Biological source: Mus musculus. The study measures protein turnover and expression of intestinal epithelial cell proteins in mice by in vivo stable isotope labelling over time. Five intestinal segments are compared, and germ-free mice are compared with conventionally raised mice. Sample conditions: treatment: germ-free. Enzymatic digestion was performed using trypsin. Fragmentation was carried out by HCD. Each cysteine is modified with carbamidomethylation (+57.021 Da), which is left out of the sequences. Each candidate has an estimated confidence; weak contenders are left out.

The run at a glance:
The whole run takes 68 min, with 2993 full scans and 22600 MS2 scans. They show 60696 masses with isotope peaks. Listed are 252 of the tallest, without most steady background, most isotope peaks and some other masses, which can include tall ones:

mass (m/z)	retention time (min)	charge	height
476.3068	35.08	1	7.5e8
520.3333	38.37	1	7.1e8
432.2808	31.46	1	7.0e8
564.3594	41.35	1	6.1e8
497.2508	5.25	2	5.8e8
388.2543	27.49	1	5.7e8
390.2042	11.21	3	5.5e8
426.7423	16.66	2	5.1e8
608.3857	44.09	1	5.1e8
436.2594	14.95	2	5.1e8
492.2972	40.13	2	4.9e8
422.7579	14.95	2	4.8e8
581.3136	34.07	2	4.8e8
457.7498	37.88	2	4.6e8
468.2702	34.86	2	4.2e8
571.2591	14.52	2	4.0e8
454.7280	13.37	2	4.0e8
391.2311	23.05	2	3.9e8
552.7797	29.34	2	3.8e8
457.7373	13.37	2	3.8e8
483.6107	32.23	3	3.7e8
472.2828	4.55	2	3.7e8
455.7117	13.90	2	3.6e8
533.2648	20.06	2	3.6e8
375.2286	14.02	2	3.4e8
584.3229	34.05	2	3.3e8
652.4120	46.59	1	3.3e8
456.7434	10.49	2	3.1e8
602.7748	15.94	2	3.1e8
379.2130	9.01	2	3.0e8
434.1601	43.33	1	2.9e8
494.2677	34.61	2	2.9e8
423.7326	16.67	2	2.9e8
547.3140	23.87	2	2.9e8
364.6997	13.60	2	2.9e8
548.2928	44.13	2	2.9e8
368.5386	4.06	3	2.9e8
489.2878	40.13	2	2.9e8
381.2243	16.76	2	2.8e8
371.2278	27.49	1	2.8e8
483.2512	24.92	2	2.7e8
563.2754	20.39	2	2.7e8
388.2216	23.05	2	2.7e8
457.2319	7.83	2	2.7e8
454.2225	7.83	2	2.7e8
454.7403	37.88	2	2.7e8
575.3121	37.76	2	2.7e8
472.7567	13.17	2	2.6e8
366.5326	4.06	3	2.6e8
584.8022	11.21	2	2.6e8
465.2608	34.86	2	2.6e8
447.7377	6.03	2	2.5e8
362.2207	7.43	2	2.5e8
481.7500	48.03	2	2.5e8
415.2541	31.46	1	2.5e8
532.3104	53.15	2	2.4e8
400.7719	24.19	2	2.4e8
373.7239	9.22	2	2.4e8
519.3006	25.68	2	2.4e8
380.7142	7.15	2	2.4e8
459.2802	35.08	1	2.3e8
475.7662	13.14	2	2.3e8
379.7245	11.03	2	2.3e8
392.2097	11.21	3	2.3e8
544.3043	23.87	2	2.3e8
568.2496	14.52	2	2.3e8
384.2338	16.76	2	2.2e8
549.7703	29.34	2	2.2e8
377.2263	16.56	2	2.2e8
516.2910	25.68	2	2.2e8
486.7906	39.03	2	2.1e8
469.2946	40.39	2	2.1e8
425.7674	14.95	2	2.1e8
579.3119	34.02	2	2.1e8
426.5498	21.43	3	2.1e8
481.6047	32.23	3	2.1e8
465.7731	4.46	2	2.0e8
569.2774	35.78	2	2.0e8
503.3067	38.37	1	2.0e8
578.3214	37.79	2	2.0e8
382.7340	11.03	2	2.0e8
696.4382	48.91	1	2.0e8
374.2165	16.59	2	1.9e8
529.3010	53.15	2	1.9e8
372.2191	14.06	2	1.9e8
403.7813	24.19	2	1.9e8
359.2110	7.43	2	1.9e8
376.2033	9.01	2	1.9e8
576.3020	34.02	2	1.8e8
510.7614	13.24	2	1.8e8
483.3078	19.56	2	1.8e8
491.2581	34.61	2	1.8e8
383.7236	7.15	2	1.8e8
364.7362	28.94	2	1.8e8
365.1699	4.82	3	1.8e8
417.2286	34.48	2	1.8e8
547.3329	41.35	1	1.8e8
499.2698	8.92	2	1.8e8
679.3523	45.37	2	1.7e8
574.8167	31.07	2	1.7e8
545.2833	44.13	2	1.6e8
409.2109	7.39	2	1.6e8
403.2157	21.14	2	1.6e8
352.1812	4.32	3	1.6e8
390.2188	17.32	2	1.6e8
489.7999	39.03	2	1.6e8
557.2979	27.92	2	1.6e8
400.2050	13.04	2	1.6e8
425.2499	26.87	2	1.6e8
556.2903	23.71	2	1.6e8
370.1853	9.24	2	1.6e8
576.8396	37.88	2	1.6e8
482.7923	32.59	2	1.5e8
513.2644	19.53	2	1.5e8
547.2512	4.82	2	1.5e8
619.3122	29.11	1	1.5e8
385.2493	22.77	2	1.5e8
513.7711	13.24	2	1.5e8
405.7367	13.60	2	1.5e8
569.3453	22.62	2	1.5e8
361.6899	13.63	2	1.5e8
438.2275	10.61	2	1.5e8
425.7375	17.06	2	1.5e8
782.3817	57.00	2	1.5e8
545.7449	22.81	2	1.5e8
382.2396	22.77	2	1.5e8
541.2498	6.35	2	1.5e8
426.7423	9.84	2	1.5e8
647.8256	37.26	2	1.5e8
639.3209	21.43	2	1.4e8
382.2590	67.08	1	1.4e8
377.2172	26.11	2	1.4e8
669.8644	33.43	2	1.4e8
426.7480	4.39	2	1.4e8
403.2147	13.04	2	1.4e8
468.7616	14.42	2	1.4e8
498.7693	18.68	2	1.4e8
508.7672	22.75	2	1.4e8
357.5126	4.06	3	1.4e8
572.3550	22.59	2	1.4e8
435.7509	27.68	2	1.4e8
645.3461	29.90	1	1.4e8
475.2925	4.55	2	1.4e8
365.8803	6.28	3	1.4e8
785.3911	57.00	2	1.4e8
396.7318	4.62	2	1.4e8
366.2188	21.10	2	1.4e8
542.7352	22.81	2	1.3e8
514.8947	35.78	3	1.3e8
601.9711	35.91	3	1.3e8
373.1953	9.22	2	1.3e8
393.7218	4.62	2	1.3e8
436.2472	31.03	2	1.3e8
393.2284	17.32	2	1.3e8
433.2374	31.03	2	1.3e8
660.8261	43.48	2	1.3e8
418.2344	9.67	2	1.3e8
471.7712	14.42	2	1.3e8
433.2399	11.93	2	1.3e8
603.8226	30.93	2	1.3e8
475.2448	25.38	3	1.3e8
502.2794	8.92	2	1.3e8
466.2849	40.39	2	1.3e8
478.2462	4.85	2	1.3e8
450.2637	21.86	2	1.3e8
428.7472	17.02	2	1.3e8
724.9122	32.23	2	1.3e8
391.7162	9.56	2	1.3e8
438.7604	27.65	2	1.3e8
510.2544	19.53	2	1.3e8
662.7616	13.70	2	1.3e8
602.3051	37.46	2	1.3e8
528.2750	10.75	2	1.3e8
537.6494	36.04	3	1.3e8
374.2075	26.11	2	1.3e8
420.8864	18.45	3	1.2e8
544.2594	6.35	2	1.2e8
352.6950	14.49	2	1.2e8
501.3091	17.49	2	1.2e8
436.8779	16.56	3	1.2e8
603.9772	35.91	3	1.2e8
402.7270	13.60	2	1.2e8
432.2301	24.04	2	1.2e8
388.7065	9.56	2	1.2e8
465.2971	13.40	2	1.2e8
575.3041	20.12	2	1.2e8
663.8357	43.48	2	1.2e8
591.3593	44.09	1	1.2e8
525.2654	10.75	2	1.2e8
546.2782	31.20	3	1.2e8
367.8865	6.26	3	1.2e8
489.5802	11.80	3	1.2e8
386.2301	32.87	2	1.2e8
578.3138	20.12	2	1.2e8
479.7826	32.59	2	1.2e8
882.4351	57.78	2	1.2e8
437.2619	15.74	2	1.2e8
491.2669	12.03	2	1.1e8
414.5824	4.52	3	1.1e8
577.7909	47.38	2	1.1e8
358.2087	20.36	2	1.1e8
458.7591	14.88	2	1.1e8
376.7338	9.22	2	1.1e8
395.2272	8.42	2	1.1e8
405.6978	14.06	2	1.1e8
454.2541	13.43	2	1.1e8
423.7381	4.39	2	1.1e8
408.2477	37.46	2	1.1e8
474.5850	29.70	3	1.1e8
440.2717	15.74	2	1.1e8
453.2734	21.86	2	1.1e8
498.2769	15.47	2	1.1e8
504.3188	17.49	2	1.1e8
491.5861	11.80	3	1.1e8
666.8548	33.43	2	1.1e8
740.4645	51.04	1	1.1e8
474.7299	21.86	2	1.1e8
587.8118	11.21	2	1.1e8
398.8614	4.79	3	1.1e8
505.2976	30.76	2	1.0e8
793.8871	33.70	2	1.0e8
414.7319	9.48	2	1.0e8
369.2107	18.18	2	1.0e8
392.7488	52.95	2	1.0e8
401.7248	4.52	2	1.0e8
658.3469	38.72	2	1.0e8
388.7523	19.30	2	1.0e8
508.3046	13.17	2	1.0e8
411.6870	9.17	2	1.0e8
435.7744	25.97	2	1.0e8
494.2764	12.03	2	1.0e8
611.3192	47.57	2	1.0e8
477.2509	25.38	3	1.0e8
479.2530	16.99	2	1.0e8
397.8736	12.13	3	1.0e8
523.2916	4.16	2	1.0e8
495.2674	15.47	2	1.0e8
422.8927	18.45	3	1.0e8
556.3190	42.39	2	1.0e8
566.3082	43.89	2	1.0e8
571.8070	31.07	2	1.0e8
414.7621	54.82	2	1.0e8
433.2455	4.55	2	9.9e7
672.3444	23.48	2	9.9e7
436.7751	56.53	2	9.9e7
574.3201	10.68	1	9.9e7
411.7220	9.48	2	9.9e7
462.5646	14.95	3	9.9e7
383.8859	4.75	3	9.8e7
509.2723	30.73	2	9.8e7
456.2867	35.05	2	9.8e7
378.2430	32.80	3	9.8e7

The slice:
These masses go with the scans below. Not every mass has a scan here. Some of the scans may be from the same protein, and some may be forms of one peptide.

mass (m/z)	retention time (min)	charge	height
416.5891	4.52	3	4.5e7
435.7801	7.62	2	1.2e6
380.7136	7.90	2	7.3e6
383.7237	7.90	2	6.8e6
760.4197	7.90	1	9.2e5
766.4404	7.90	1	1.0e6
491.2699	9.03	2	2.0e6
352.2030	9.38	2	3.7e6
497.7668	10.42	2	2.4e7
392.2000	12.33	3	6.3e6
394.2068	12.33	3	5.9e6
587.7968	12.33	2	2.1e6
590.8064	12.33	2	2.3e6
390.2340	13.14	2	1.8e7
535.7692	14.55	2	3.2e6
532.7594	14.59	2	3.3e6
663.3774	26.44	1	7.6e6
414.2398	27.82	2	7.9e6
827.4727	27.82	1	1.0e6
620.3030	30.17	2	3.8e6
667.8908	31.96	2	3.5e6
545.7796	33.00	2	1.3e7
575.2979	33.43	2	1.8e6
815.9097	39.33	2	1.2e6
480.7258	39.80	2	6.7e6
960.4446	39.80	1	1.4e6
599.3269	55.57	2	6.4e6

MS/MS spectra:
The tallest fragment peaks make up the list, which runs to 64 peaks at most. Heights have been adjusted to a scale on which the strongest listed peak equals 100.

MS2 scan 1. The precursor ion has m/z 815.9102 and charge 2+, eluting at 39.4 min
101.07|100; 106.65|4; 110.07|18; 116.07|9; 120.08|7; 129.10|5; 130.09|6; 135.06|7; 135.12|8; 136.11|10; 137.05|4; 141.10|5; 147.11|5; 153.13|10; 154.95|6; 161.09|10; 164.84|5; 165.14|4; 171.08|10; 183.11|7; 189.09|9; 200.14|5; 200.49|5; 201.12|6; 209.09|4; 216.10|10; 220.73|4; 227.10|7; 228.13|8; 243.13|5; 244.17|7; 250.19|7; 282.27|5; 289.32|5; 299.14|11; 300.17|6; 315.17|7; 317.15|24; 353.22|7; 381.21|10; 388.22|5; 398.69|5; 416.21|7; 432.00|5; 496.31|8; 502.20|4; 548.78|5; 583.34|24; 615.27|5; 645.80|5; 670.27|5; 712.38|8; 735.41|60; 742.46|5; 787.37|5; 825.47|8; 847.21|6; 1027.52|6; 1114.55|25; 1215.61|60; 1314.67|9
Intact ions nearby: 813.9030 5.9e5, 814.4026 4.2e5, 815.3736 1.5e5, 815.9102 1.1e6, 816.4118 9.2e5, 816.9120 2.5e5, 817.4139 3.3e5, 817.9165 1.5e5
Sequences that fit:
1. TSQVTSSDLESTLEK(+6.02)	secure
Protein: Leucine-rich PPR motif-containing protein, mitochondrial (Lrpprc, Q6PB66)
Annotated peaks: [(101.07, "immonium Q"), (1215.61, "y11+"), (1114.55, "y10+"), (583.34, "y5+"), (317.15, "b3+"), (299.14, "b3-H2O+"), (171.08, "b2-H2O+"), (153.13, "y1+"), (136.11, "y1-NH3+"), (161.09, "a2+"), (1314.67, "y12+"), (189.09, "b2+"), (496.31, "y4+"), (825.47, "y7+"), (135.12, "y1-H2O+"), (712.38, "y6+"), (416.21, "b4+"), (315.17, "int SQV"), (1027.52, "y9+"), (548.78, "y10-H2O++"), (388.22, "a4+")]

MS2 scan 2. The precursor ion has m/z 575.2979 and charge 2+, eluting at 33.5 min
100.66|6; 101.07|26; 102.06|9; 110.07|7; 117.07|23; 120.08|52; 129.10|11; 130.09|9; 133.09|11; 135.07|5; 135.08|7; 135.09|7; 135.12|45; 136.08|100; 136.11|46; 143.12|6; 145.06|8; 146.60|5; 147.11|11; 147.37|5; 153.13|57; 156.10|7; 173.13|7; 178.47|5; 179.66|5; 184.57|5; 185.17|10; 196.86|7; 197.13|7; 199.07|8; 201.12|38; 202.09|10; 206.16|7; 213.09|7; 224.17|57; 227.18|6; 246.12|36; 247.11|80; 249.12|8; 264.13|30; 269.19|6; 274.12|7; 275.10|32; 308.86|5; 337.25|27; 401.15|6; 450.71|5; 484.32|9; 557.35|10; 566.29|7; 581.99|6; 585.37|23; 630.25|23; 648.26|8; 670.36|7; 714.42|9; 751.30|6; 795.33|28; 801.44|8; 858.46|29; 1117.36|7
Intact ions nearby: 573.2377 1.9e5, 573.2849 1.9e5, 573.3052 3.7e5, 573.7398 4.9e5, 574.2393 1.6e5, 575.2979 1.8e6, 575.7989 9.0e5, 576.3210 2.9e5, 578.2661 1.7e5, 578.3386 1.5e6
Sequences that fit:
1. QYGSETFLAK(+6.02)	secure
Protein: T-complex protein 1 subunit theta (Cct8, P42932)
Annotated peaks: [(136.08, "immonium Y"), (224.17, "y2+"), (153.13, "y1+"), (120.08, "immonium F"), (136.11, "y1-NH3+"), (135.12, "y1-H2O+"), (275.10, "b2-NH3+"), (264.13, "a2+"), (858.46, "y8+"), (795.33, "b7-H2O+"), (337.25, "y3+"), (101.07, "a1+"), (117.07, "int GS-CO"), (585.37, "y5+"), (484.32, "y4+"), (714.42, "y6+"), (102.06, "immonium E"), (249.12, "int TF"), (145.06, "int GS"), (648.26, "b6-H2O+"), (801.44, "y7+"), (206.16, "y2-H2O+"), (566.29, "precursor-H2O++"), (274.12, "b2-H2O+")]

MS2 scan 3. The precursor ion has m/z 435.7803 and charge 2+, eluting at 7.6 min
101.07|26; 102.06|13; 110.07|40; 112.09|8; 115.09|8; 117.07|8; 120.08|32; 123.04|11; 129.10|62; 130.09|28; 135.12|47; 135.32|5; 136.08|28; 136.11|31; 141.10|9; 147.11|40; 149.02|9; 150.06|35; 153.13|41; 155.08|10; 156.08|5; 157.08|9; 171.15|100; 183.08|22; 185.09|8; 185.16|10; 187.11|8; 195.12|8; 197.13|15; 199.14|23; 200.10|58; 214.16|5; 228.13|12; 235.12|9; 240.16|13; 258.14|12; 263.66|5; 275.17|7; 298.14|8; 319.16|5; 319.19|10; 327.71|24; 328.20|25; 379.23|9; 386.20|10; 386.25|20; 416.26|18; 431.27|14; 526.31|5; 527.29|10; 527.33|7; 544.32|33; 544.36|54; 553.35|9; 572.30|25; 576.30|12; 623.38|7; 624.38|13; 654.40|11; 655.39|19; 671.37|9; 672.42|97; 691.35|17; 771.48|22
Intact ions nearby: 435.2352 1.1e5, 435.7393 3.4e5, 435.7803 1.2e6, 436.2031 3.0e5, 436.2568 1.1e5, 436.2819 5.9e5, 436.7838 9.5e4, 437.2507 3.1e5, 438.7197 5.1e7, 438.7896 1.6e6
Sequences that fit:
1. VVQLQRK	secure
Protein: Unconventional myosin-Vb (Myo5b, P21271)
Annotated peaks: [(171.15, "a2+"), (672.42, "y5+"), (129.10, "y1-H2O+"), (544.36, "y4+"), (147.11, "y1+"), (130.09, "y1-NH3+"), (101.07, "immonium Q"), (328.20, "y5-NH3++"), (199.14, "b2+"), (771.48, "y6+"), (386.25, "y6++"), (655.39, "y5-NH3+"), (431.27, "y3+"), (112.09, "immonium R-NH3"), (527.33, "y4-NH3+"), (526.31, "int QLQR")]

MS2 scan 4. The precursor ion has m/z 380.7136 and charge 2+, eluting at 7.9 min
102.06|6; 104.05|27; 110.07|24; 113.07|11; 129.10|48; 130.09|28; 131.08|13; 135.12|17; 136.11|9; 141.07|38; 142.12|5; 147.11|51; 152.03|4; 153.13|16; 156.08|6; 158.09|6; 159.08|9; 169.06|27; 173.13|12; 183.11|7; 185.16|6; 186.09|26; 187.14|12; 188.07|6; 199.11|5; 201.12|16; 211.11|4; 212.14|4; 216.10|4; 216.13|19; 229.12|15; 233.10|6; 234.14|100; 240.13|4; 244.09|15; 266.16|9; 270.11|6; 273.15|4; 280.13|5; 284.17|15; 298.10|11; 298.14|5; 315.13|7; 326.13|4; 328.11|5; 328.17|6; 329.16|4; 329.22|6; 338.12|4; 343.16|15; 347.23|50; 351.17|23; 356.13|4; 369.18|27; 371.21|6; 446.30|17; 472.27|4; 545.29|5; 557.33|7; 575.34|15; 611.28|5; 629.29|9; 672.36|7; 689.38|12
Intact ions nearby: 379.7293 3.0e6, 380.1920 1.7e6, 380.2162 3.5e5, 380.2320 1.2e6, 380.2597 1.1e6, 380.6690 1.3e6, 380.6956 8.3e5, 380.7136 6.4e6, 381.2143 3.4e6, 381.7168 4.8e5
Sequences that fit:
1. ANEVISK	secure
Protein: T-complex protein 1 subunit theta (Cct8, P42932)
Annotated peaks: [(234.14, "y2+"), (147.11, "y1+"), (347.23, "y3+"), (129.10, "y1-H2O+"), (130.09, "y1-NH3+"), (169.06, "b2-NH3+"), (186.09, "b2+"), (216.13, "y2-H2O+"), (446.30, "y4+"), (201.12, "int IS"), (575.34, "y5+"), (244.09, "int NE"), (229.12, "int EV"), (343.16, "int NEV"), (173.13, "int IS-CO"), (689.38, "y6+"), (298.10, "b3-NH3+"), (557.33, "y5-H2O+"), (183.11, "int IS-H2O"), (315.13, "b3+"), (672.36, "y6-NH3+"), (102.06, "immonium E"), (329.22, "y3-H2O+"), (158.09, "a2+"), (216.10, "int NE-CO"), (211.11, "int EV-H2O")]

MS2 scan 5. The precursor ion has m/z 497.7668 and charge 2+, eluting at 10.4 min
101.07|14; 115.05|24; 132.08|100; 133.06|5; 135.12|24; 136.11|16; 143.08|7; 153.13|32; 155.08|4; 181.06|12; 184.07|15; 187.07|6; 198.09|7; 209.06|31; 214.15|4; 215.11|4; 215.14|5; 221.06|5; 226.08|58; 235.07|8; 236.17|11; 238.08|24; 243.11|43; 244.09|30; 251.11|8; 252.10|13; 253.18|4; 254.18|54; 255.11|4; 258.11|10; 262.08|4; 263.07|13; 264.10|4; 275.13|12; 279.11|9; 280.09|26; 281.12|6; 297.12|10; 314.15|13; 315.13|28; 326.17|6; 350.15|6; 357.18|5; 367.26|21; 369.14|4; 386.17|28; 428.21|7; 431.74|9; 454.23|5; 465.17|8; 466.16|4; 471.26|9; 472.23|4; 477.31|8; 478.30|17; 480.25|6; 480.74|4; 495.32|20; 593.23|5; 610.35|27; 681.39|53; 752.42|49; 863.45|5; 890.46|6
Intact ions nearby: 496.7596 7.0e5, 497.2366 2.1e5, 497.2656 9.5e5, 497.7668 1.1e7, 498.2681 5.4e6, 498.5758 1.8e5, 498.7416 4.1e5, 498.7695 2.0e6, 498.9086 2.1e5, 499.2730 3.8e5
Sequences that fit:
1. NQAADQITK(+6.02)	secure
Protein: Succinate--CoA ligase [GDP-forming] subunit beta, mitochondrial (Suclg2, Q9Z2I8)
Annotated peaks: [(226.08, "b2-NH3+"), (254.18, "y2+"), (681.39, "y6+"), (752.42, "y7+"), (243.11, "b2+"), (153.13, "y1+"), (244.09, "int DQ"), (315.13, "int ADQ"), (386.17, "int QAAD"), (610.35, "y5+"), (135.12, "y1-H2O+"), (367.26, "y3+"), (495.32, "y4+"), (478.30, "y4-NH3+"), (136.11, "y1-NH3+"), (101.07, "immonium Q"), (314.15, "b3+"), (236.17, "y2-H2O+"), (297.12, "b3-NH3+"), (258.11, "int AAD"), (431.74, "y8-H2O++"), (477.31, "y4-H2O+"), (428.21, "int ADQI"), (143.08, "int AA"), (187.07, "int AD"), (863.45, "y8-NH3+"), (357.18, "int DQI"), (215.14, "int IT"), (215.11, "a2+")]

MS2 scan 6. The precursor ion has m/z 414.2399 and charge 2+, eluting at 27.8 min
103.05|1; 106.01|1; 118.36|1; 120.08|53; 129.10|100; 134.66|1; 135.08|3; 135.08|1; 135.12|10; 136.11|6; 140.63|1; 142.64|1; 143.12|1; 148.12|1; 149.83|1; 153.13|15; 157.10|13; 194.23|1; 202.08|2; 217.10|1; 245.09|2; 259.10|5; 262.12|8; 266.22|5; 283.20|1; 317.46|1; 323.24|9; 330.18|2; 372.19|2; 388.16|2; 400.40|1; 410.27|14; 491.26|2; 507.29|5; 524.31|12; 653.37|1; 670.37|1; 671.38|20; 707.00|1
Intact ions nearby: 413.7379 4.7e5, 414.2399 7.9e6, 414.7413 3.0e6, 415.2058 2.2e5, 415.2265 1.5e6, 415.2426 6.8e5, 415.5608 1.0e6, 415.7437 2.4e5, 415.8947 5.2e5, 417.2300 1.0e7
Sequences that fit:
1. GVFNSGLK(+6.02)	secure
Protein: Succinate--CoA ligase [GDP-forming] subunit beta, mitochondrial (Suclg2, Q9Z2I8)
Annotated peaks: [(129.10, "a2+"), (120.08, "immonium F"), (671.38, "y6+"), (153.13, "y1+"), (410.27, "y4+"), (157.10, "b2+"), (524.31, "y5+"), (135.12, "y1-H2O+"), (323.24, "y3+"), (262.12, "int FN"), (136.11, "y1-NH3+"), (507.29, "y5-NH3+"), (259.10, "int NSG"), (266.22, "y2+"), (202.08, "int NS"), (372.19, "int NSGL"), (653.37, "y6-H2O+")]

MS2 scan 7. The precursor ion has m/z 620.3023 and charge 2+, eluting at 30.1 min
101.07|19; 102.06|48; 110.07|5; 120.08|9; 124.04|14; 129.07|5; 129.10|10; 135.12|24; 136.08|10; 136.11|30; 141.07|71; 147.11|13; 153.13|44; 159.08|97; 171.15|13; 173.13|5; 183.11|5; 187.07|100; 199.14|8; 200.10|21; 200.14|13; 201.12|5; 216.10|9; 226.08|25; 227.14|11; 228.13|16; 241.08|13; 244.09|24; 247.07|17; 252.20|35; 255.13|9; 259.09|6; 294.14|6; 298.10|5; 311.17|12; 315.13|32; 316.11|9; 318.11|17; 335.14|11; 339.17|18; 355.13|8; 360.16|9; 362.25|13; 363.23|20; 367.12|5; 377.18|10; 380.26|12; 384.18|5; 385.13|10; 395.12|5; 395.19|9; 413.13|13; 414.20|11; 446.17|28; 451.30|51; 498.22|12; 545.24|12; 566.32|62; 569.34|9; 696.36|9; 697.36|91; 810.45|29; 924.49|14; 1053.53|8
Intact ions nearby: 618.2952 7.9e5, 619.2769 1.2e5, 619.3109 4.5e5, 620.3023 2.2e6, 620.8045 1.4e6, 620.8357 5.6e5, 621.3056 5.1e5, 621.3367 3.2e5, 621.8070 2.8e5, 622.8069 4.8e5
Sequences that fit:
1. GEENLMDAQVK(+6.02)	secure
Protein: T-complex protein 1 subunit theta (Cct8, P42932)
Annotated peaks: [(187.07, "b2+"), (159.08, "a2+"), (697.36, "y6+"), (566.32, "y5+"), (451.30, "y4+"), (102.06, "immonium E"), (153.13, "y1+"), (252.20, "y2+"), (315.13, "int DAQ"), (136.11, "y1-NH3+"), (810.45, "y7+"), (446.17, "int MDAQ"), (226.08, "int EN-H2O"), (135.12, "y1-H2O+"), (244.09, "int EN"), (200.10, "int AQ"), (363.23, "y3-NH3+"), (101.07, "immonium Q"), (318.11, "int MDA"), (247.07, "int MD"), (228.13, "int NL"), (924.49, "y8+"), (241.08, "int EE-H2O"), (200.14, "int NL-CO"), (362.25, "y3-H2O+"), (413.13, "b4-NH3+"), (380.26, "y3+"), (414.20, "int DAQV"), (360.16, "int LMD"), (216.10, "int EN-CO"), (316.11, "b3+"), (1053.53, "y9+"), (259.09, "int EE"), (298.10, "b3-H2O+")]

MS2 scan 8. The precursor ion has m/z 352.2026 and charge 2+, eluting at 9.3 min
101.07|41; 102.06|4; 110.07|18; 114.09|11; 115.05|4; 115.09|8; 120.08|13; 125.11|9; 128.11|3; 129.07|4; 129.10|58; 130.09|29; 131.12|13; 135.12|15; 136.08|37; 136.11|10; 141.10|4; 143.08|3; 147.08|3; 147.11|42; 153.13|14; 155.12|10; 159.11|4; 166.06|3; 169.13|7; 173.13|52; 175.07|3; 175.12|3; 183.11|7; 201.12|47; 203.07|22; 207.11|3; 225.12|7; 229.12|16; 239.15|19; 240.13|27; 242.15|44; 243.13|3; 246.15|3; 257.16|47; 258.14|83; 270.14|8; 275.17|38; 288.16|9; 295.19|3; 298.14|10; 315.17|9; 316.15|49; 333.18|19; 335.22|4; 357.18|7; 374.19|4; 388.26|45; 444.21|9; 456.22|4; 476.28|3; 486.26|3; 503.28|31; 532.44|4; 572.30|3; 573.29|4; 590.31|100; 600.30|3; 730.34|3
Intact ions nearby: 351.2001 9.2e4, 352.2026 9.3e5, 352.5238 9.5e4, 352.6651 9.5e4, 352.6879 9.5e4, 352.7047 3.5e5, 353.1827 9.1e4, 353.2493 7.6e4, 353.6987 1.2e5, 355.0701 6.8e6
Sequences that fit:
1. LSDAVAK	favoured
2. SLDIGAK	outside chance
Protein: NAD(P)H oxidase (H2O2-forming) (Duox2, A0A494BAW1), if the peptide is right
Annotated peaks under the best match: [(590.31, "y6+"), (129.10, "y1-H2O+"), (173.13, "a2+"), (316.15, "b3+"), (201.12, "b2+"), (388.26, "y4+"), (242.15, "int AVA"), (147.11, "y1+"), (503.28, "y5+"), (130.09, "y1-NH3+"), (298.14, "b3-H2O+"), (288.16, "a3+"), (183.11, "b2-H2O+"), (357.18, "int DAVA"), (573.29, "y6-NH3+"), (572.30, "y6-H2O+"), (486.26, "b5+")]

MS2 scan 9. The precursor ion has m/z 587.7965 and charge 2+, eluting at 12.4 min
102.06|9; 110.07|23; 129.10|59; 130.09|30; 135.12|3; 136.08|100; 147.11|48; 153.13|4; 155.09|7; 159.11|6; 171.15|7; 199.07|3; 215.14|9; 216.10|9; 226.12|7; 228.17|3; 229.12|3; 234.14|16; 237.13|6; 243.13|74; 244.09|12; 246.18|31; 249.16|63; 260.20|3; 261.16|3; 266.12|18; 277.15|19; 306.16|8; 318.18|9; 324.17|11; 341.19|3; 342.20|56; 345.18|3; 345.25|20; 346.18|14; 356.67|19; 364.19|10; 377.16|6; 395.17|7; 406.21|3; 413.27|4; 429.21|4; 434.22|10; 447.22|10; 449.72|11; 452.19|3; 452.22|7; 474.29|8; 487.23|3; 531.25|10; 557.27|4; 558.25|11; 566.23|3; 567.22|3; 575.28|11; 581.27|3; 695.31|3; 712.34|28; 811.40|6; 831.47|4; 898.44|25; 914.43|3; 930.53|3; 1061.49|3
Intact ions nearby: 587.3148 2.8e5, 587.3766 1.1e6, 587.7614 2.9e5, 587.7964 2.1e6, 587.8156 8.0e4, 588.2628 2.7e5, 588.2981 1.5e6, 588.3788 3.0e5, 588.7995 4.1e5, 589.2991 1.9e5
Sequences that fit:
1. LYSVHQEGNK	secure
Protein: T-complex protein 1 subunit theta (Cct8, P42932)
Annotated peaks: [(136.08, "immonium Y"), (249.16, "a2+"), (129.10, "y1-H2O+"), (147.11, "y1+"), (130.09, "y1-NH3+"), (712.34, "y6+"), (898.44, "y8+"), (110.07, "immonium H"), (356.67, "y6++"), (277.15, "b2+"), (266.12, "int HQ"), (346.18, "b3-H2O+"), (575.28, "y5+"), (324.17, "int SVH"), (449.72, "y8++"), (558.25, "y5-NH3+"), (364.19, "b3+"), (447.22, "y4+"), (531.25, "y9++"), (102.06, "immonium E"), (318.18, "y3+"), (306.16, "int SVH-H2O"), (395.17, "int HQE"), (452.22, "int SVHQ"), (811.40, "y7+"), (237.13, "int VH"), (377.16, "int HQE-H2O"), (429.21, "b7++"), (557.27, "y5-H2O+"), (261.16, "y2+"), (406.21, "y7++"), (914.43, "b8+"), (487.23, "int YSVH"), (695.31, "y6-NH3+"), (452.19, "int HQEG"), (1061.49, "y9+")]

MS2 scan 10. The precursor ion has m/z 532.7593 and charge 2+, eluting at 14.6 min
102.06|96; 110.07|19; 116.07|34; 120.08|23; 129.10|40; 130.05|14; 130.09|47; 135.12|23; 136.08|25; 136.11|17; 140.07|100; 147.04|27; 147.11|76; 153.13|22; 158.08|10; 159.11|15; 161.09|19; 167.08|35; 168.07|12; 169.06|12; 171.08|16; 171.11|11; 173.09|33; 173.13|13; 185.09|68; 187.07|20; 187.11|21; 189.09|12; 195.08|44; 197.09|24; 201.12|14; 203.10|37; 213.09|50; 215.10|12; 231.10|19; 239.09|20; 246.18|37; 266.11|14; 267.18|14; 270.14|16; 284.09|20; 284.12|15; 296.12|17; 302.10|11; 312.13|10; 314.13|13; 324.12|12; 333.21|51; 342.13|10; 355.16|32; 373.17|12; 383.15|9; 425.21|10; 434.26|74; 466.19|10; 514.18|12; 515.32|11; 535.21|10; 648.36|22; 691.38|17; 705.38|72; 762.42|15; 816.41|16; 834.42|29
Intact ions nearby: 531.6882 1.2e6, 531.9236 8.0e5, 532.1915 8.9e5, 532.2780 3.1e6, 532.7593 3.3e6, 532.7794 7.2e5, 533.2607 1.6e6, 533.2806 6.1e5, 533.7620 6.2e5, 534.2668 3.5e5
Sequences that fit:
1. ETEGDVTSVK	secure
Protein: T-complex protein 1 subunit theta (Cct8, P42932)
Annotated peaks: [(102.06, "a1+"), (147.11, "y1+"), (434.26, "y4+"), (705.38, "y7+"), (333.21, "y3+"), (213.09, "b2-H2O+"), (130.09, "y1-NH3+"), (129.10, "y1-H2O+"), (203.10, "a2+"), (246.18, "y2+"), (834.42, "y8+"), (648.36, "y6+"), (284.09, "int EGD-H2O"), (231.10, "b2+"), (816.41, "y8-H2O+"), (373.17, "int GDVT"), (514.18, "b5-H2O+"), (302.10, "int EGD"), (515.32, "y5-H2O+"), (342.13, "b3-H2O+")]

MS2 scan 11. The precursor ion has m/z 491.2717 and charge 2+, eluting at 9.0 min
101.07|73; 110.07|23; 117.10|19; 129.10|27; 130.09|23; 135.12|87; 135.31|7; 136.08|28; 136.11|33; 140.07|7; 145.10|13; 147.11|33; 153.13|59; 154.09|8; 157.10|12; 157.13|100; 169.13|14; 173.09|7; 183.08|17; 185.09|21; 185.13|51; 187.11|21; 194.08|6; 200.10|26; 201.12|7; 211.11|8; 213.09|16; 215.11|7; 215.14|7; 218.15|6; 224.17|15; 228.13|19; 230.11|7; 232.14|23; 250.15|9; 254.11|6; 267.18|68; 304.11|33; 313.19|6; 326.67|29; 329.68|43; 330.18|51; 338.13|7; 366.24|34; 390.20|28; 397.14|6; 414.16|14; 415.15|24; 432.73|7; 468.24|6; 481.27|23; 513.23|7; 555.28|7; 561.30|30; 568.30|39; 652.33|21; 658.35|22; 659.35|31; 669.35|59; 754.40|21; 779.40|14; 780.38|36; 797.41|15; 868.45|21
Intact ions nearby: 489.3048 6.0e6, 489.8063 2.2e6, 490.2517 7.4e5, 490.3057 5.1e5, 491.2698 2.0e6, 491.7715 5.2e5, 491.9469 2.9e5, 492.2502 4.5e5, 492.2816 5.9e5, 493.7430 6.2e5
Sequences that fit:
1. LAQTSDVNK(+6.02)	probable
Protein: Rho GTPase-activating protein 17 (Arhgap17, Q3UIA2)
Annotated peaks: [(157.13, "a2+"), (135.12, "y1-H2O+"), (101.07, "immonium Q"), (267.18, "y2+"), (669.35, "y6+"), (153.13, "y1+"), (185.13, "b2+"), (568.30, "y5+"), (780.38, "y7-NH3+"), (366.24, "y3+"), (136.11, "y1-NH3+"), (304.11, "int TSD"), (326.67, "y6-NH3++"), (390.20, "y7-H2O++"), (200.10, "int AQ"), (481.27, "y4+"), (868.45, "y8+"), (652.33, "y6-NH3+"), (797.41, "y7+"), (779.40, "y7-H2O+"), (250.15, "y2-NH3+"), (230.11, "int QT"), (313.19, "b3+")]

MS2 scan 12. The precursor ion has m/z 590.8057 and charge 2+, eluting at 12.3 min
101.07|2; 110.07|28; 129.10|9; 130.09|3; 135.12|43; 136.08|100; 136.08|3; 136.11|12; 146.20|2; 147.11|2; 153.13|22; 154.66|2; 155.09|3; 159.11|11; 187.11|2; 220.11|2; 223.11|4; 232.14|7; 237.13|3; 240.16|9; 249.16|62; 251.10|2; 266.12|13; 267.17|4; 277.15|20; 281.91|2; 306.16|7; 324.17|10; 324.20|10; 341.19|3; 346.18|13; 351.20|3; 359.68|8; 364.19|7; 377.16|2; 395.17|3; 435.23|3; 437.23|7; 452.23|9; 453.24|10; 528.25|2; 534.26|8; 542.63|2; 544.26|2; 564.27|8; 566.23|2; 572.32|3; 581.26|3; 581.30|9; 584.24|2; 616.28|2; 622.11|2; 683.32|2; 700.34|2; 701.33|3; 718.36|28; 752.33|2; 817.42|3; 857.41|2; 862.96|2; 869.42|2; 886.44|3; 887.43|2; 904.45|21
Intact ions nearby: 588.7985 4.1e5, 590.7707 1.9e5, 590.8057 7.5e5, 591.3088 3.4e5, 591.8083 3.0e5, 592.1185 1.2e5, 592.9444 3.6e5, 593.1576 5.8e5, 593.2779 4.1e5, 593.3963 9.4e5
Relative to scan 9, the neutral mass is about 6.02 Da heavier. The peaks in common include scan 9's b2+ and b3+. Moved by the same mass: that scan's y1+ to 153.13, y2+ to 267.17, y3+ to 324.20, y4+ to 453.24, y5+ to 581.30.
Sequences that fit:
1. LYSVHQEGNK(+6.02)	secure
Protein: T-complex protein 1 subunit theta (Cct8, P42932)
Annotated peaks: [(136.08, "immonium Y"), (249.16, "a2+"), (135.12, "y1-H2O+"), (718.36, "y6+"), (110.07, "immonium H"), (153.13, "y1+"), (904.45, "y8+"), (277.15, "b2+"), (346.18, "b3-H2O+"), (266.12, "int HQ"), (136.11, "y1-NH3+"), (159.11, "int SV-CO"), (324.20, "y3+"), (453.24, "y4+"), (324.17, "int SVH"), (452.23, "int SVHQ"), (581.30, "y5+"), (534.26, "y9++"), (564.27, "y5-NH3+"), (359.68, "y6++"), (306.16, "int SVH-H2O"), (364.19, "b3+"), (223.11, "int YS-CO"), (267.17, "y2+"), (395.17, "int HQE"), (817.42, "y7+"), (701.33, "y6-NH3+"), (886.44, "y8-H2O+"), (237.13, "int VH"), (435.23, "y4-H2O+"), (377.16, "int HQE-H2O"), (700.34, "y6-H2O+"), (101.07, "immonium Q"), (857.41, "b7+"), (887.43, "y8-NH3+"), (251.10, "int YS"), (187.11, "int SV")]

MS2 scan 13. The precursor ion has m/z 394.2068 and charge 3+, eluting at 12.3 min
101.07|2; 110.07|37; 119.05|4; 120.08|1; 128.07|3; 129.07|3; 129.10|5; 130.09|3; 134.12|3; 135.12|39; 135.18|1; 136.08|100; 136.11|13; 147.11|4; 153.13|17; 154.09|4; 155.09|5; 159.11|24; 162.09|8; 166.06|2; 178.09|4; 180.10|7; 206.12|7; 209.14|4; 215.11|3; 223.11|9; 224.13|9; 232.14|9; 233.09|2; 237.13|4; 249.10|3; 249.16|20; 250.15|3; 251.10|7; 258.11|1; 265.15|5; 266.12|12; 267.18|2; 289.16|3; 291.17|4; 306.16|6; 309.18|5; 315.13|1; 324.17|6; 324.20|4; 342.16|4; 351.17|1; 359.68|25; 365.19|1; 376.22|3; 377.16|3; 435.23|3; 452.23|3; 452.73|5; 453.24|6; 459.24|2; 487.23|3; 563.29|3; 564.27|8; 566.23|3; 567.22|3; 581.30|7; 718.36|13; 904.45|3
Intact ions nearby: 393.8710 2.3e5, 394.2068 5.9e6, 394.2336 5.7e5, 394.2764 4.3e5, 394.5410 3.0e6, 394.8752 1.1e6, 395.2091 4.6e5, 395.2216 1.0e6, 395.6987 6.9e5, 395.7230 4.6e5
Same neutral mass as scan 12, in a different charge state and at about the same time. Shared peaks include that scan's y1+, y2+, y3+, y4+, y5+, y6+, y6++ and y8+.
Sequences that fit:
1. LYSVHQEGNK(+6.02)	secure
Protein: T-complex protein 1 subunit theta (Cct8, P42932)
Annotated peaks: [(136.08, "immonium Y"), (135.12, "y1-H2O+"), (110.07, "immonium H"), (359.68, "y6++"), (249.16, "a2+"), (153.13, "y1+"), (718.36, "y6+"), (136.11, "y1-NH3+"), (266.12, "int HQ"), (223.11, "int YS-CO"), (564.27, "y5-NH3+"), (581.30, "y5+"), (251.10, "int YS"), (324.17, "int SVH"), (306.16, "int SVH-H2O"), (453.24, "y4+"), (452.73, "y8++"), (154.09, "y3-NH3++"), (324.20, "y3+"), (237.13, "int VH"), (209.14, "int VH-CO"), (435.23, "y4-H2O+"), (452.23, "int SVHQ"), (250.15, "y2-NH3+"), (563.29, "y5-H2O+"), (487.23, "int YSVH"), (904.45, "y8+"), (101.07, "immonium Q"), (233.09, "int YS-H2O"), (267.18, "y2+"), (351.17, "y6-NH3++"), (258.11, "int QE"), (365.19, "int VHQ"), (315.13, "int QEG")]

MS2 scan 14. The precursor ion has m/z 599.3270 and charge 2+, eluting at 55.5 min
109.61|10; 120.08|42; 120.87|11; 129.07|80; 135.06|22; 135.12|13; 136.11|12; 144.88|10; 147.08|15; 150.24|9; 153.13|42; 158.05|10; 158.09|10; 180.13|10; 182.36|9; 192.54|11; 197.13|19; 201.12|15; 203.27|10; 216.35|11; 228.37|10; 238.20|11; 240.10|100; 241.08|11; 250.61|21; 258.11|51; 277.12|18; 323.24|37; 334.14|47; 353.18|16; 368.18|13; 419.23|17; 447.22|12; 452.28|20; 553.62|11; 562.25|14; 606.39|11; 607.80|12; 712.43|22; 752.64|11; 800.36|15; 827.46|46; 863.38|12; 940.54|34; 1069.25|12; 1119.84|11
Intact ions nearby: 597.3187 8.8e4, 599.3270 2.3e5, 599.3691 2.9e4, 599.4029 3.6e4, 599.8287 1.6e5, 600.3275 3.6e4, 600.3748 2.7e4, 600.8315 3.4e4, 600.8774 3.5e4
Sequences that fit:
1. EQIDIFEGIK(+6.02)	secure
Protein: Succinate--CoA ligase [GDP-forming] subunit beta, mitochondrial (Suclg2, Q9Z2I8)
Annotated peaks: [(240.10, "b2-H2O+"), (258.11, "b2+"), (334.14, "int FEG"), (827.46, "y7+"), (153.13, "y1+"), (120.08, "immonium F"), (323.24, "y3+"), (940.54, "y8+"), (712.43, "y6+"), (452.28, "y4+"), (277.12, "int FE"), (353.18, "b3-H2O+"), (135.12, "y1-H2O+"), (447.22, "int IFEG"), (136.11, "y1-NH3+"), (241.08, "b2-NH3+")]

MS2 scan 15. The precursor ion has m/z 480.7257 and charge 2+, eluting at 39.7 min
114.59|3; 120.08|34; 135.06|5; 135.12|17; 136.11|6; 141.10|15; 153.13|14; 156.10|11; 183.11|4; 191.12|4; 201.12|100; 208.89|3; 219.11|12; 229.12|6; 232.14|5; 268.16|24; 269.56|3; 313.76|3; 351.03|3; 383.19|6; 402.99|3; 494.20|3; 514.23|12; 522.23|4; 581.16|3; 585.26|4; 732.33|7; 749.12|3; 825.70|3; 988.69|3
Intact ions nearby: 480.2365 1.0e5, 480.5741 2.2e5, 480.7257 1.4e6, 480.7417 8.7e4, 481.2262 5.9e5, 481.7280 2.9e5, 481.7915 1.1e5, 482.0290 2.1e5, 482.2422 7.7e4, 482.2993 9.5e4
Sequences that fit:
1. DIFAMDDK(+6.02)	secure
Protein: Succinate--CoA ligase [GDP-forming] subunit beta, mitochondrial (Suclg2, Q9Z2I8)
Annotated peaks: [(201.12, "a2+"), (120.08, "immonium F"), (268.16, "y2+"), (135.12, "y1-H2O+"), (153.13, "y1+"), (219.11, "int FA"), (514.23, "y4+"), (732.33, "y6+"), (383.19, "y3+"), (229.12, "b2+"), (136.11, "y1-NH3+"), (191.12, "int FA-CO"), (585.26, "y5+")]

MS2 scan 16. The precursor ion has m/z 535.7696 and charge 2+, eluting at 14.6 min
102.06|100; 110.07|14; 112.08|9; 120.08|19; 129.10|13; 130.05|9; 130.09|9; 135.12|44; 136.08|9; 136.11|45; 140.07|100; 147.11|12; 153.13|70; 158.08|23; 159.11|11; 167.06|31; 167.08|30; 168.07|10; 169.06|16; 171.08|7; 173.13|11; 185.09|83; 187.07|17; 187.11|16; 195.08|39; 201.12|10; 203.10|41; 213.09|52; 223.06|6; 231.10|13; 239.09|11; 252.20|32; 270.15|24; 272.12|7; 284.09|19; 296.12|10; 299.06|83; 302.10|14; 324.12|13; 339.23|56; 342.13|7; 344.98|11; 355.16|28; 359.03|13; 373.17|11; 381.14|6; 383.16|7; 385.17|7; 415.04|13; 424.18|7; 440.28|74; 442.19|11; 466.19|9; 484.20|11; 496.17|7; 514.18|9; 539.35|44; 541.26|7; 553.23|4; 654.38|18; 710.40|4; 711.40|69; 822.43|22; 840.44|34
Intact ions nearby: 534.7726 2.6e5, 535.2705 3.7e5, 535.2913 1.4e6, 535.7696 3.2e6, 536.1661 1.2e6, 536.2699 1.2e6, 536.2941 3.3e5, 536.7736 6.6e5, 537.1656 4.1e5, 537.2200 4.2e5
Against scan 10, the neutral mass is about 6.02 Da heavier. The peaks in common include that scan's b2+. Shifted by that mass: that scan's y1+ to 153.13, y2+ to 252.20, y3+ to 339.23, y4+ to 440.28, y6+ to 654.38.
Sequences that fit:
1. ETEGDVTSVK(+6.02)	secure
Protein: T-complex protein 1 subunit theta (Cct8, P42932)
Annotated peaks: [(102.06, "a1+"), (440.28, "y4+"), (153.13, "y1+"), (711.40, "y7+"), (339.23, "y3+"), (213.09, "b2-H2O+"), (136.11, "y1-NH3+"), (539.35, "y5+"), (135.12, "y1-H2O+"), (203.10, "a2+"), (840.44, "y8+"), (252.20, "y2+"), (822.43, "y8-H2O+"), (284.09, "int EGD-H2O"), (654.38, "y6+"), (187.07, "int EG"), (187.11, "int SV"), (169.06, "int EG-H2O"), (302.10, "int EGD"), (231.10, "b2+"), (159.11, "int SV-CO"), (373.17, "int GDVT"), (173.13, "int VT-CO"), (201.12, "int VT"), (514.18, "b5-H2O+"), (342.13, "b3-H2O+"), (272.12, "int GDV")]

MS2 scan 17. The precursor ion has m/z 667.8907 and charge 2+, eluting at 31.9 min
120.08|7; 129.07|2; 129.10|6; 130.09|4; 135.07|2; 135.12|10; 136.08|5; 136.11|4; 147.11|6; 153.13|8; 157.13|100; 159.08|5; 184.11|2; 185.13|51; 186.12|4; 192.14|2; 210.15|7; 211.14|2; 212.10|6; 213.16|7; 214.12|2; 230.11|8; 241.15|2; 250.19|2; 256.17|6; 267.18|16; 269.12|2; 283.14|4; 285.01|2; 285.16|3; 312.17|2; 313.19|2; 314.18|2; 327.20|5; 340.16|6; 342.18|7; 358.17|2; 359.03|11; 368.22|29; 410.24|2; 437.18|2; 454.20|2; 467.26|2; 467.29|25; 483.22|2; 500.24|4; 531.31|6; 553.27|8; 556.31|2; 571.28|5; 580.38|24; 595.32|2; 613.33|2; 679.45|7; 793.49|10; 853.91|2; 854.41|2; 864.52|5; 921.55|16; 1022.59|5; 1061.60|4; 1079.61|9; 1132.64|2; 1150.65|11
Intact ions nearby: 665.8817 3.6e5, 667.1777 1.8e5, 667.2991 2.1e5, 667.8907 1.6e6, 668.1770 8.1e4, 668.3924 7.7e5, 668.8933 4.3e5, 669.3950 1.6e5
Sequences that fit:
1. AIAGTGANVIVTGGK(+6.02)	secure
Protein: T-complex protein 1 subunit theta (Cct8, P42932)
Annotated peaks: [(157.13, "a2+"), (185.13, "b2+"), (368.22, "y4+"), (467.29, "y5+"), (580.38, "y6+"), (921.55, "y10+"), (267.18, "y3+"), (1150.65, "y13+"), (793.49, "y8+"), (135.12, "y1-H2O+"), (1079.61, "y12+"), (153.13, "y1+"), (230.11, "int AGT"), (213.16, "int VI"), (679.45, "y7+"), (342.18, "int GANV"), (210.15, "y2+"), (212.10, "int AGT-H2O"), (256.17, "b3+"), (531.31, "y12-H2O++"), (1022.59, "y11+"), (159.08, "int GT"), (327.20, "int NVI"), (864.52, "y9+"), (1061.60, "y12-H2O+"), (186.12, "int NV-CO"), (136.11, "y1-NH3+"), (285.16, "int ANV"), (129.07, "int AG"), (1132.64, "y13-H2O+"), (192.14, "y2-H2O+"), (214.12, "int NV"), (313.19, "b4+")]

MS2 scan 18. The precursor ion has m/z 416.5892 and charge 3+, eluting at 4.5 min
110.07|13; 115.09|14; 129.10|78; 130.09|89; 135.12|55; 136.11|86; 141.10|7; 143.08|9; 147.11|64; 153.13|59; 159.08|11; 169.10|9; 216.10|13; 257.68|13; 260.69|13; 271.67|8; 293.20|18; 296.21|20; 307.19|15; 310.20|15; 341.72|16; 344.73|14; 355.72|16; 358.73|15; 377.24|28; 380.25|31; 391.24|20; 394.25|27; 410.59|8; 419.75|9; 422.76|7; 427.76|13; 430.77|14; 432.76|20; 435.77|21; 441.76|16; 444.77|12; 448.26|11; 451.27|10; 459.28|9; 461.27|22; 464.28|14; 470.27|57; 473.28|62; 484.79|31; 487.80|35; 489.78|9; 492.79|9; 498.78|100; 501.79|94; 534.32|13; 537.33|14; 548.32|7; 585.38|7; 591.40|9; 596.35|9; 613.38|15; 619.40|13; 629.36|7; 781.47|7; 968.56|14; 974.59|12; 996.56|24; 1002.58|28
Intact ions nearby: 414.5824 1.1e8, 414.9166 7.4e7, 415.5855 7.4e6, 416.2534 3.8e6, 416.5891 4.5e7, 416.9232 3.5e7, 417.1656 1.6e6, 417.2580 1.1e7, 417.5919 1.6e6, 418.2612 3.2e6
Sequences that fit:
1. AAR(+6.02)K(+6.02)SAPSTGGVK(+6.02)	probable
Protein: Histone H3.3 (H3-3a, P84244)
Annotated peaks: [(498.78, "b11++"), (136.11, "y1-NH3+"), (153.13, "y1+"), (470.27, "b10++"), (135.12, "y1-H2O+"), (996.56, "b11+"), (461.27, "b10-H2O++"), (391.24, "b8++"), (432.76, "b9-H2O++"), (441.76, "b9++"), (968.56, "a11+"), (115.09, "a2+"), (216.10, "int TGG"), (143.08, "b2+"), (489.78, "b11-H2O++"), (410.59, "precursor-H2O+++"), (548.32, "b12++"), (781.47, "b8+")]

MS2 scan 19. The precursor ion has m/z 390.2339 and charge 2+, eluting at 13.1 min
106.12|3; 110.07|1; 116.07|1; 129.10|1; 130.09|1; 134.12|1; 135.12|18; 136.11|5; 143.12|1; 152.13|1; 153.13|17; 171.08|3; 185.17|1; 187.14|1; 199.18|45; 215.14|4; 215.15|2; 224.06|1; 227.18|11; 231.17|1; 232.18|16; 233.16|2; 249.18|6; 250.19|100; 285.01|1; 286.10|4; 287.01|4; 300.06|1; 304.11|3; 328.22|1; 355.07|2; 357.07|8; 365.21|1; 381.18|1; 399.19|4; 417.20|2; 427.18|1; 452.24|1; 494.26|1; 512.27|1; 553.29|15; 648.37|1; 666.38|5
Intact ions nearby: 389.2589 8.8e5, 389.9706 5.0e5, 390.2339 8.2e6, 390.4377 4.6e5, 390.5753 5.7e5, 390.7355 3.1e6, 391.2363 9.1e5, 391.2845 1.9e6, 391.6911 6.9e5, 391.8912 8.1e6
Sequences that fit:
1. LLTSDPK(+6.02)	secure
Protein: Succinate--CoA ligase [GDP-forming] subunit beta, mitochondrial (Suclg2, Q9Z2I8)
Annotated peaks: [(250.19, "y2+"), (199.18, "a2+"), (135.12, "y1-H2O+"), (153.13, "y1+"), (232.18, "y2-H2O+"), (553.29, "y5+"), (227.18, "b2+"), (136.11, "y1-NH3+"), (666.38, "y6+"), (286.10, "int TSD-H2O"), (215.14, "int LT"), (304.11, "int TSD"), (233.16, "y2-NH3+"), (417.20, "int LTSD"), (512.27, "b5-H2O+"), (365.21, "y3+"), (187.14, "int LT-CO"), (452.24, "y4+"), (648.37, "y6-H2O+"), (328.22, "b3+")]

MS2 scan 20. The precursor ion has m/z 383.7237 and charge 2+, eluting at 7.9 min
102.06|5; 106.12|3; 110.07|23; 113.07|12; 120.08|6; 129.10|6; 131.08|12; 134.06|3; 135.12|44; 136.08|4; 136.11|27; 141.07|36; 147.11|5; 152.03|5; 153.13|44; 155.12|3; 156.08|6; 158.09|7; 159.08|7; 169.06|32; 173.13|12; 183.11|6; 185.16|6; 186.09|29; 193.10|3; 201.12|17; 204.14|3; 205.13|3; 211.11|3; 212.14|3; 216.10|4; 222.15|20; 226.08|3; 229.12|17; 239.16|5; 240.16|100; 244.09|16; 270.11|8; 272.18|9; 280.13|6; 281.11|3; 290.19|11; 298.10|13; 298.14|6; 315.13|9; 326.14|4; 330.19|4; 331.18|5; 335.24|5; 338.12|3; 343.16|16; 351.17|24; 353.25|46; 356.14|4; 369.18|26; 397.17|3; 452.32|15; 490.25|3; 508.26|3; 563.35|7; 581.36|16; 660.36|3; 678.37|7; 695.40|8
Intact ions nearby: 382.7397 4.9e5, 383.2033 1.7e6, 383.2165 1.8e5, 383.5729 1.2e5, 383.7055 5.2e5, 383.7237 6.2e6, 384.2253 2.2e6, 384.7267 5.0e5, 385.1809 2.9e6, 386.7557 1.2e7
Against scan 4, the neutral mass is about 6.02 Da heavier. Shared peaks include that scan's b2+ and b3+. Shifted by that mass: scan 4's y1+ to 153.13, y2+ to 240.16, y3+ to 353.25, y4+ to 452.32, y5+ to 581.36.
Sequences that fit:
1. ANEVISK(+6.02)	secure
Protein: T-complex protein 1 subunit theta (Cct8, P42932)
Annotated peaks: [(240.16, "y2+"), (353.25, "y3+"), (135.12, "y1-H2O+"), (153.13, "y1+"), (169.06, "b2-NH3+"), (186.09, "b2+"), (136.11, "y1-NH3+"), (222.15, "y2-H2O+"), (229.12, "int EV"), (201.12, "int IS"), (343.16, "int NEV"), (244.09, "int NE"), (581.36, "y5+"), (452.32, "y4+"), (298.10, "b3-NH3+"), (173.13, "int IS-CO"), (315.13, "b3+"), (695.40, "y6+"), (158.09, "a2+"), (563.35, "y5-H2O+"), (678.37, "y6-NH3+"), (183.11, "int IS-H2O"), (335.24, "y3-H2O+"), (102.06, "immonium E"), (216.10, "int NE-CO"), (226.08, "int NE-H2O"), (397.17, "b4-NH3+"), (211.11, "int EV-H2O")]

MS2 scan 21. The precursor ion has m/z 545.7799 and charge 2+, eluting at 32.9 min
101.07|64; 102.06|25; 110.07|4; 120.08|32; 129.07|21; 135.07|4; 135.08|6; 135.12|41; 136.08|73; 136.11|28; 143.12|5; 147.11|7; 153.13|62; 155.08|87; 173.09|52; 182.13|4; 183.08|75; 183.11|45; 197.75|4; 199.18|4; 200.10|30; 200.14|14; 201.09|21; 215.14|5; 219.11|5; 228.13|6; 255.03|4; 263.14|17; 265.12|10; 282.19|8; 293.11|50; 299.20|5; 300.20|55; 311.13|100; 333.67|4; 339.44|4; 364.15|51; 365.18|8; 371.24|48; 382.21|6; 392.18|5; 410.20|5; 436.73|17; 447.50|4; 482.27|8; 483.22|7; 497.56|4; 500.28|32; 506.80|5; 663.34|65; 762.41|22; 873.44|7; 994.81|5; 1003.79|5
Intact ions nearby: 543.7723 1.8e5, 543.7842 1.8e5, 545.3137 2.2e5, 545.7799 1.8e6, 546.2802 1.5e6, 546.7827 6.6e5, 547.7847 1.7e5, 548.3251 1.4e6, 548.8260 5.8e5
Sequences that fit:
1. EAQVYEAFK(+6.02)	secure
Protein: Succinate--CoA ligase [GDP-forming] subunit beta, mitochondrial (Suclg2, Q9Z2I8)
Annotated peaks: [(311.13, "b3-H2O+"), (183.08, "b2-H2O+"), (136.08, "immonium Y"), (663.34, "y5+"), (101.07, "immonium Q"), (153.13, "y1+"), (300.20, "y2+"), (173.09, "a2+"), (364.15, "int YEA"), (293.11, "int YE"), (371.24, "y3+"), (135.12, "y1-H2O+"), (120.08, "immonium F"), (500.28, "y4+"), (200.10, "int AQ"), (136.11, "y1-NH3+"), (102.06, "a1+"), (762.41, "y6+"), (201.09, "b2+"), (263.14, "int VY"), (436.73, "y7-H2O++"), (200.14, "int QV-CO"), (265.12, "int YE-CO"), (282.19, "y2-H2O+"), (482.27, "y4-H2O+"), (873.44, "y7-NH3+"), (228.13, "int QV"), (410.20, "b4-H2O+"), (219.11, "int AF"), (392.18, "int VYE")]

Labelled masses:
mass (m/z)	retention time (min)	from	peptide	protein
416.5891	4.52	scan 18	AAR(+6.02)K(+6.02)SAPSTGGVK(+6.02)	H3-3a
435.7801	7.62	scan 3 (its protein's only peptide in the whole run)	VVQLQRK	Myo5b (rests on one peptide)
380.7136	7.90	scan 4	ANEVISK	Cct8
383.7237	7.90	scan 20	ANEVISK(+6.02)	Cct8
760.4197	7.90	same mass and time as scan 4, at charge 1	ANEVISK	Cct8
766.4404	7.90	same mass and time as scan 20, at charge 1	ANEVISK(+6.02)	Cct8
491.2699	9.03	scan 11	LAQTSDVNK(+6.02)	Arhgap17
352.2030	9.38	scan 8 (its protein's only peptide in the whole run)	LSDAVAK (uncertain)	Duox2, if the peptide is right (rests on one peptide)
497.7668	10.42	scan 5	NQAADQITK(+6.02)	Suclg2
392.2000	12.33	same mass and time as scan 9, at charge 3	LYSVHQEGNK	Cct8
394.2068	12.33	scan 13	LYSVHQEGNK(+6.02)	Cct8
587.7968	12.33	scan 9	LYSVHQEGNK	Cct8
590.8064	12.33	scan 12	LYSVHQEGNK(+6.02)	Cct8
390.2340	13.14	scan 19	LLTSDPK(+6.02)	Suclg2
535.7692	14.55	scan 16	ETEGDVTSVK(+6.02)	Cct8
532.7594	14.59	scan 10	ETEGDVTSVK	Cct8
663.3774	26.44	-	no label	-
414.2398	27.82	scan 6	GVFNSGLK(+6.02)	Suclg2
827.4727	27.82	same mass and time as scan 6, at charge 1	GVFNSGLK(+6.02)	Suclg2
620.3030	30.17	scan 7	GEENLMDAQVK(+6.02)	Cct8
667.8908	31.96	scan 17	AIAGTGANVIVTGGK(+6.02)	Cct8
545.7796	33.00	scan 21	EAQVYEAFK(+6.02)	Suclg2
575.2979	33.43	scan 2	QYGSETFLAK(+6.02)	Cct8
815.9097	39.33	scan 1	TSQVTSSDLESTLEK(+6.02)	Lrpprc
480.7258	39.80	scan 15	DIFAMDDK(+6.02)	Suclg2
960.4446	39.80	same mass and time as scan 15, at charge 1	DIFAMDDK(+6.02)	Suclg2
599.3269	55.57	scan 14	EQIDIFEGIK(+6.02)	Suclg2

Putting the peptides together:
- Scans 2, 4, 7, 9, 10, 12, 13, 16, 17 and 20: 6 peptides of T-complex protein 1 subunit theta (Cct8, P42932). These scans cover residues 172-181, 226-235, 271-296 and 460-476 of its 548 residues.
- Scans 5, 6, 14, 15, 19 and 21: 6 peptides of Succinate--CoA ligase [GDP-forming] subunit beta, mitochondrial (Suclg2, Q9Z2I8). These scans cover residues 95-102, 192-201, 220-228, 273-280 and 340-355 of its 433 residues.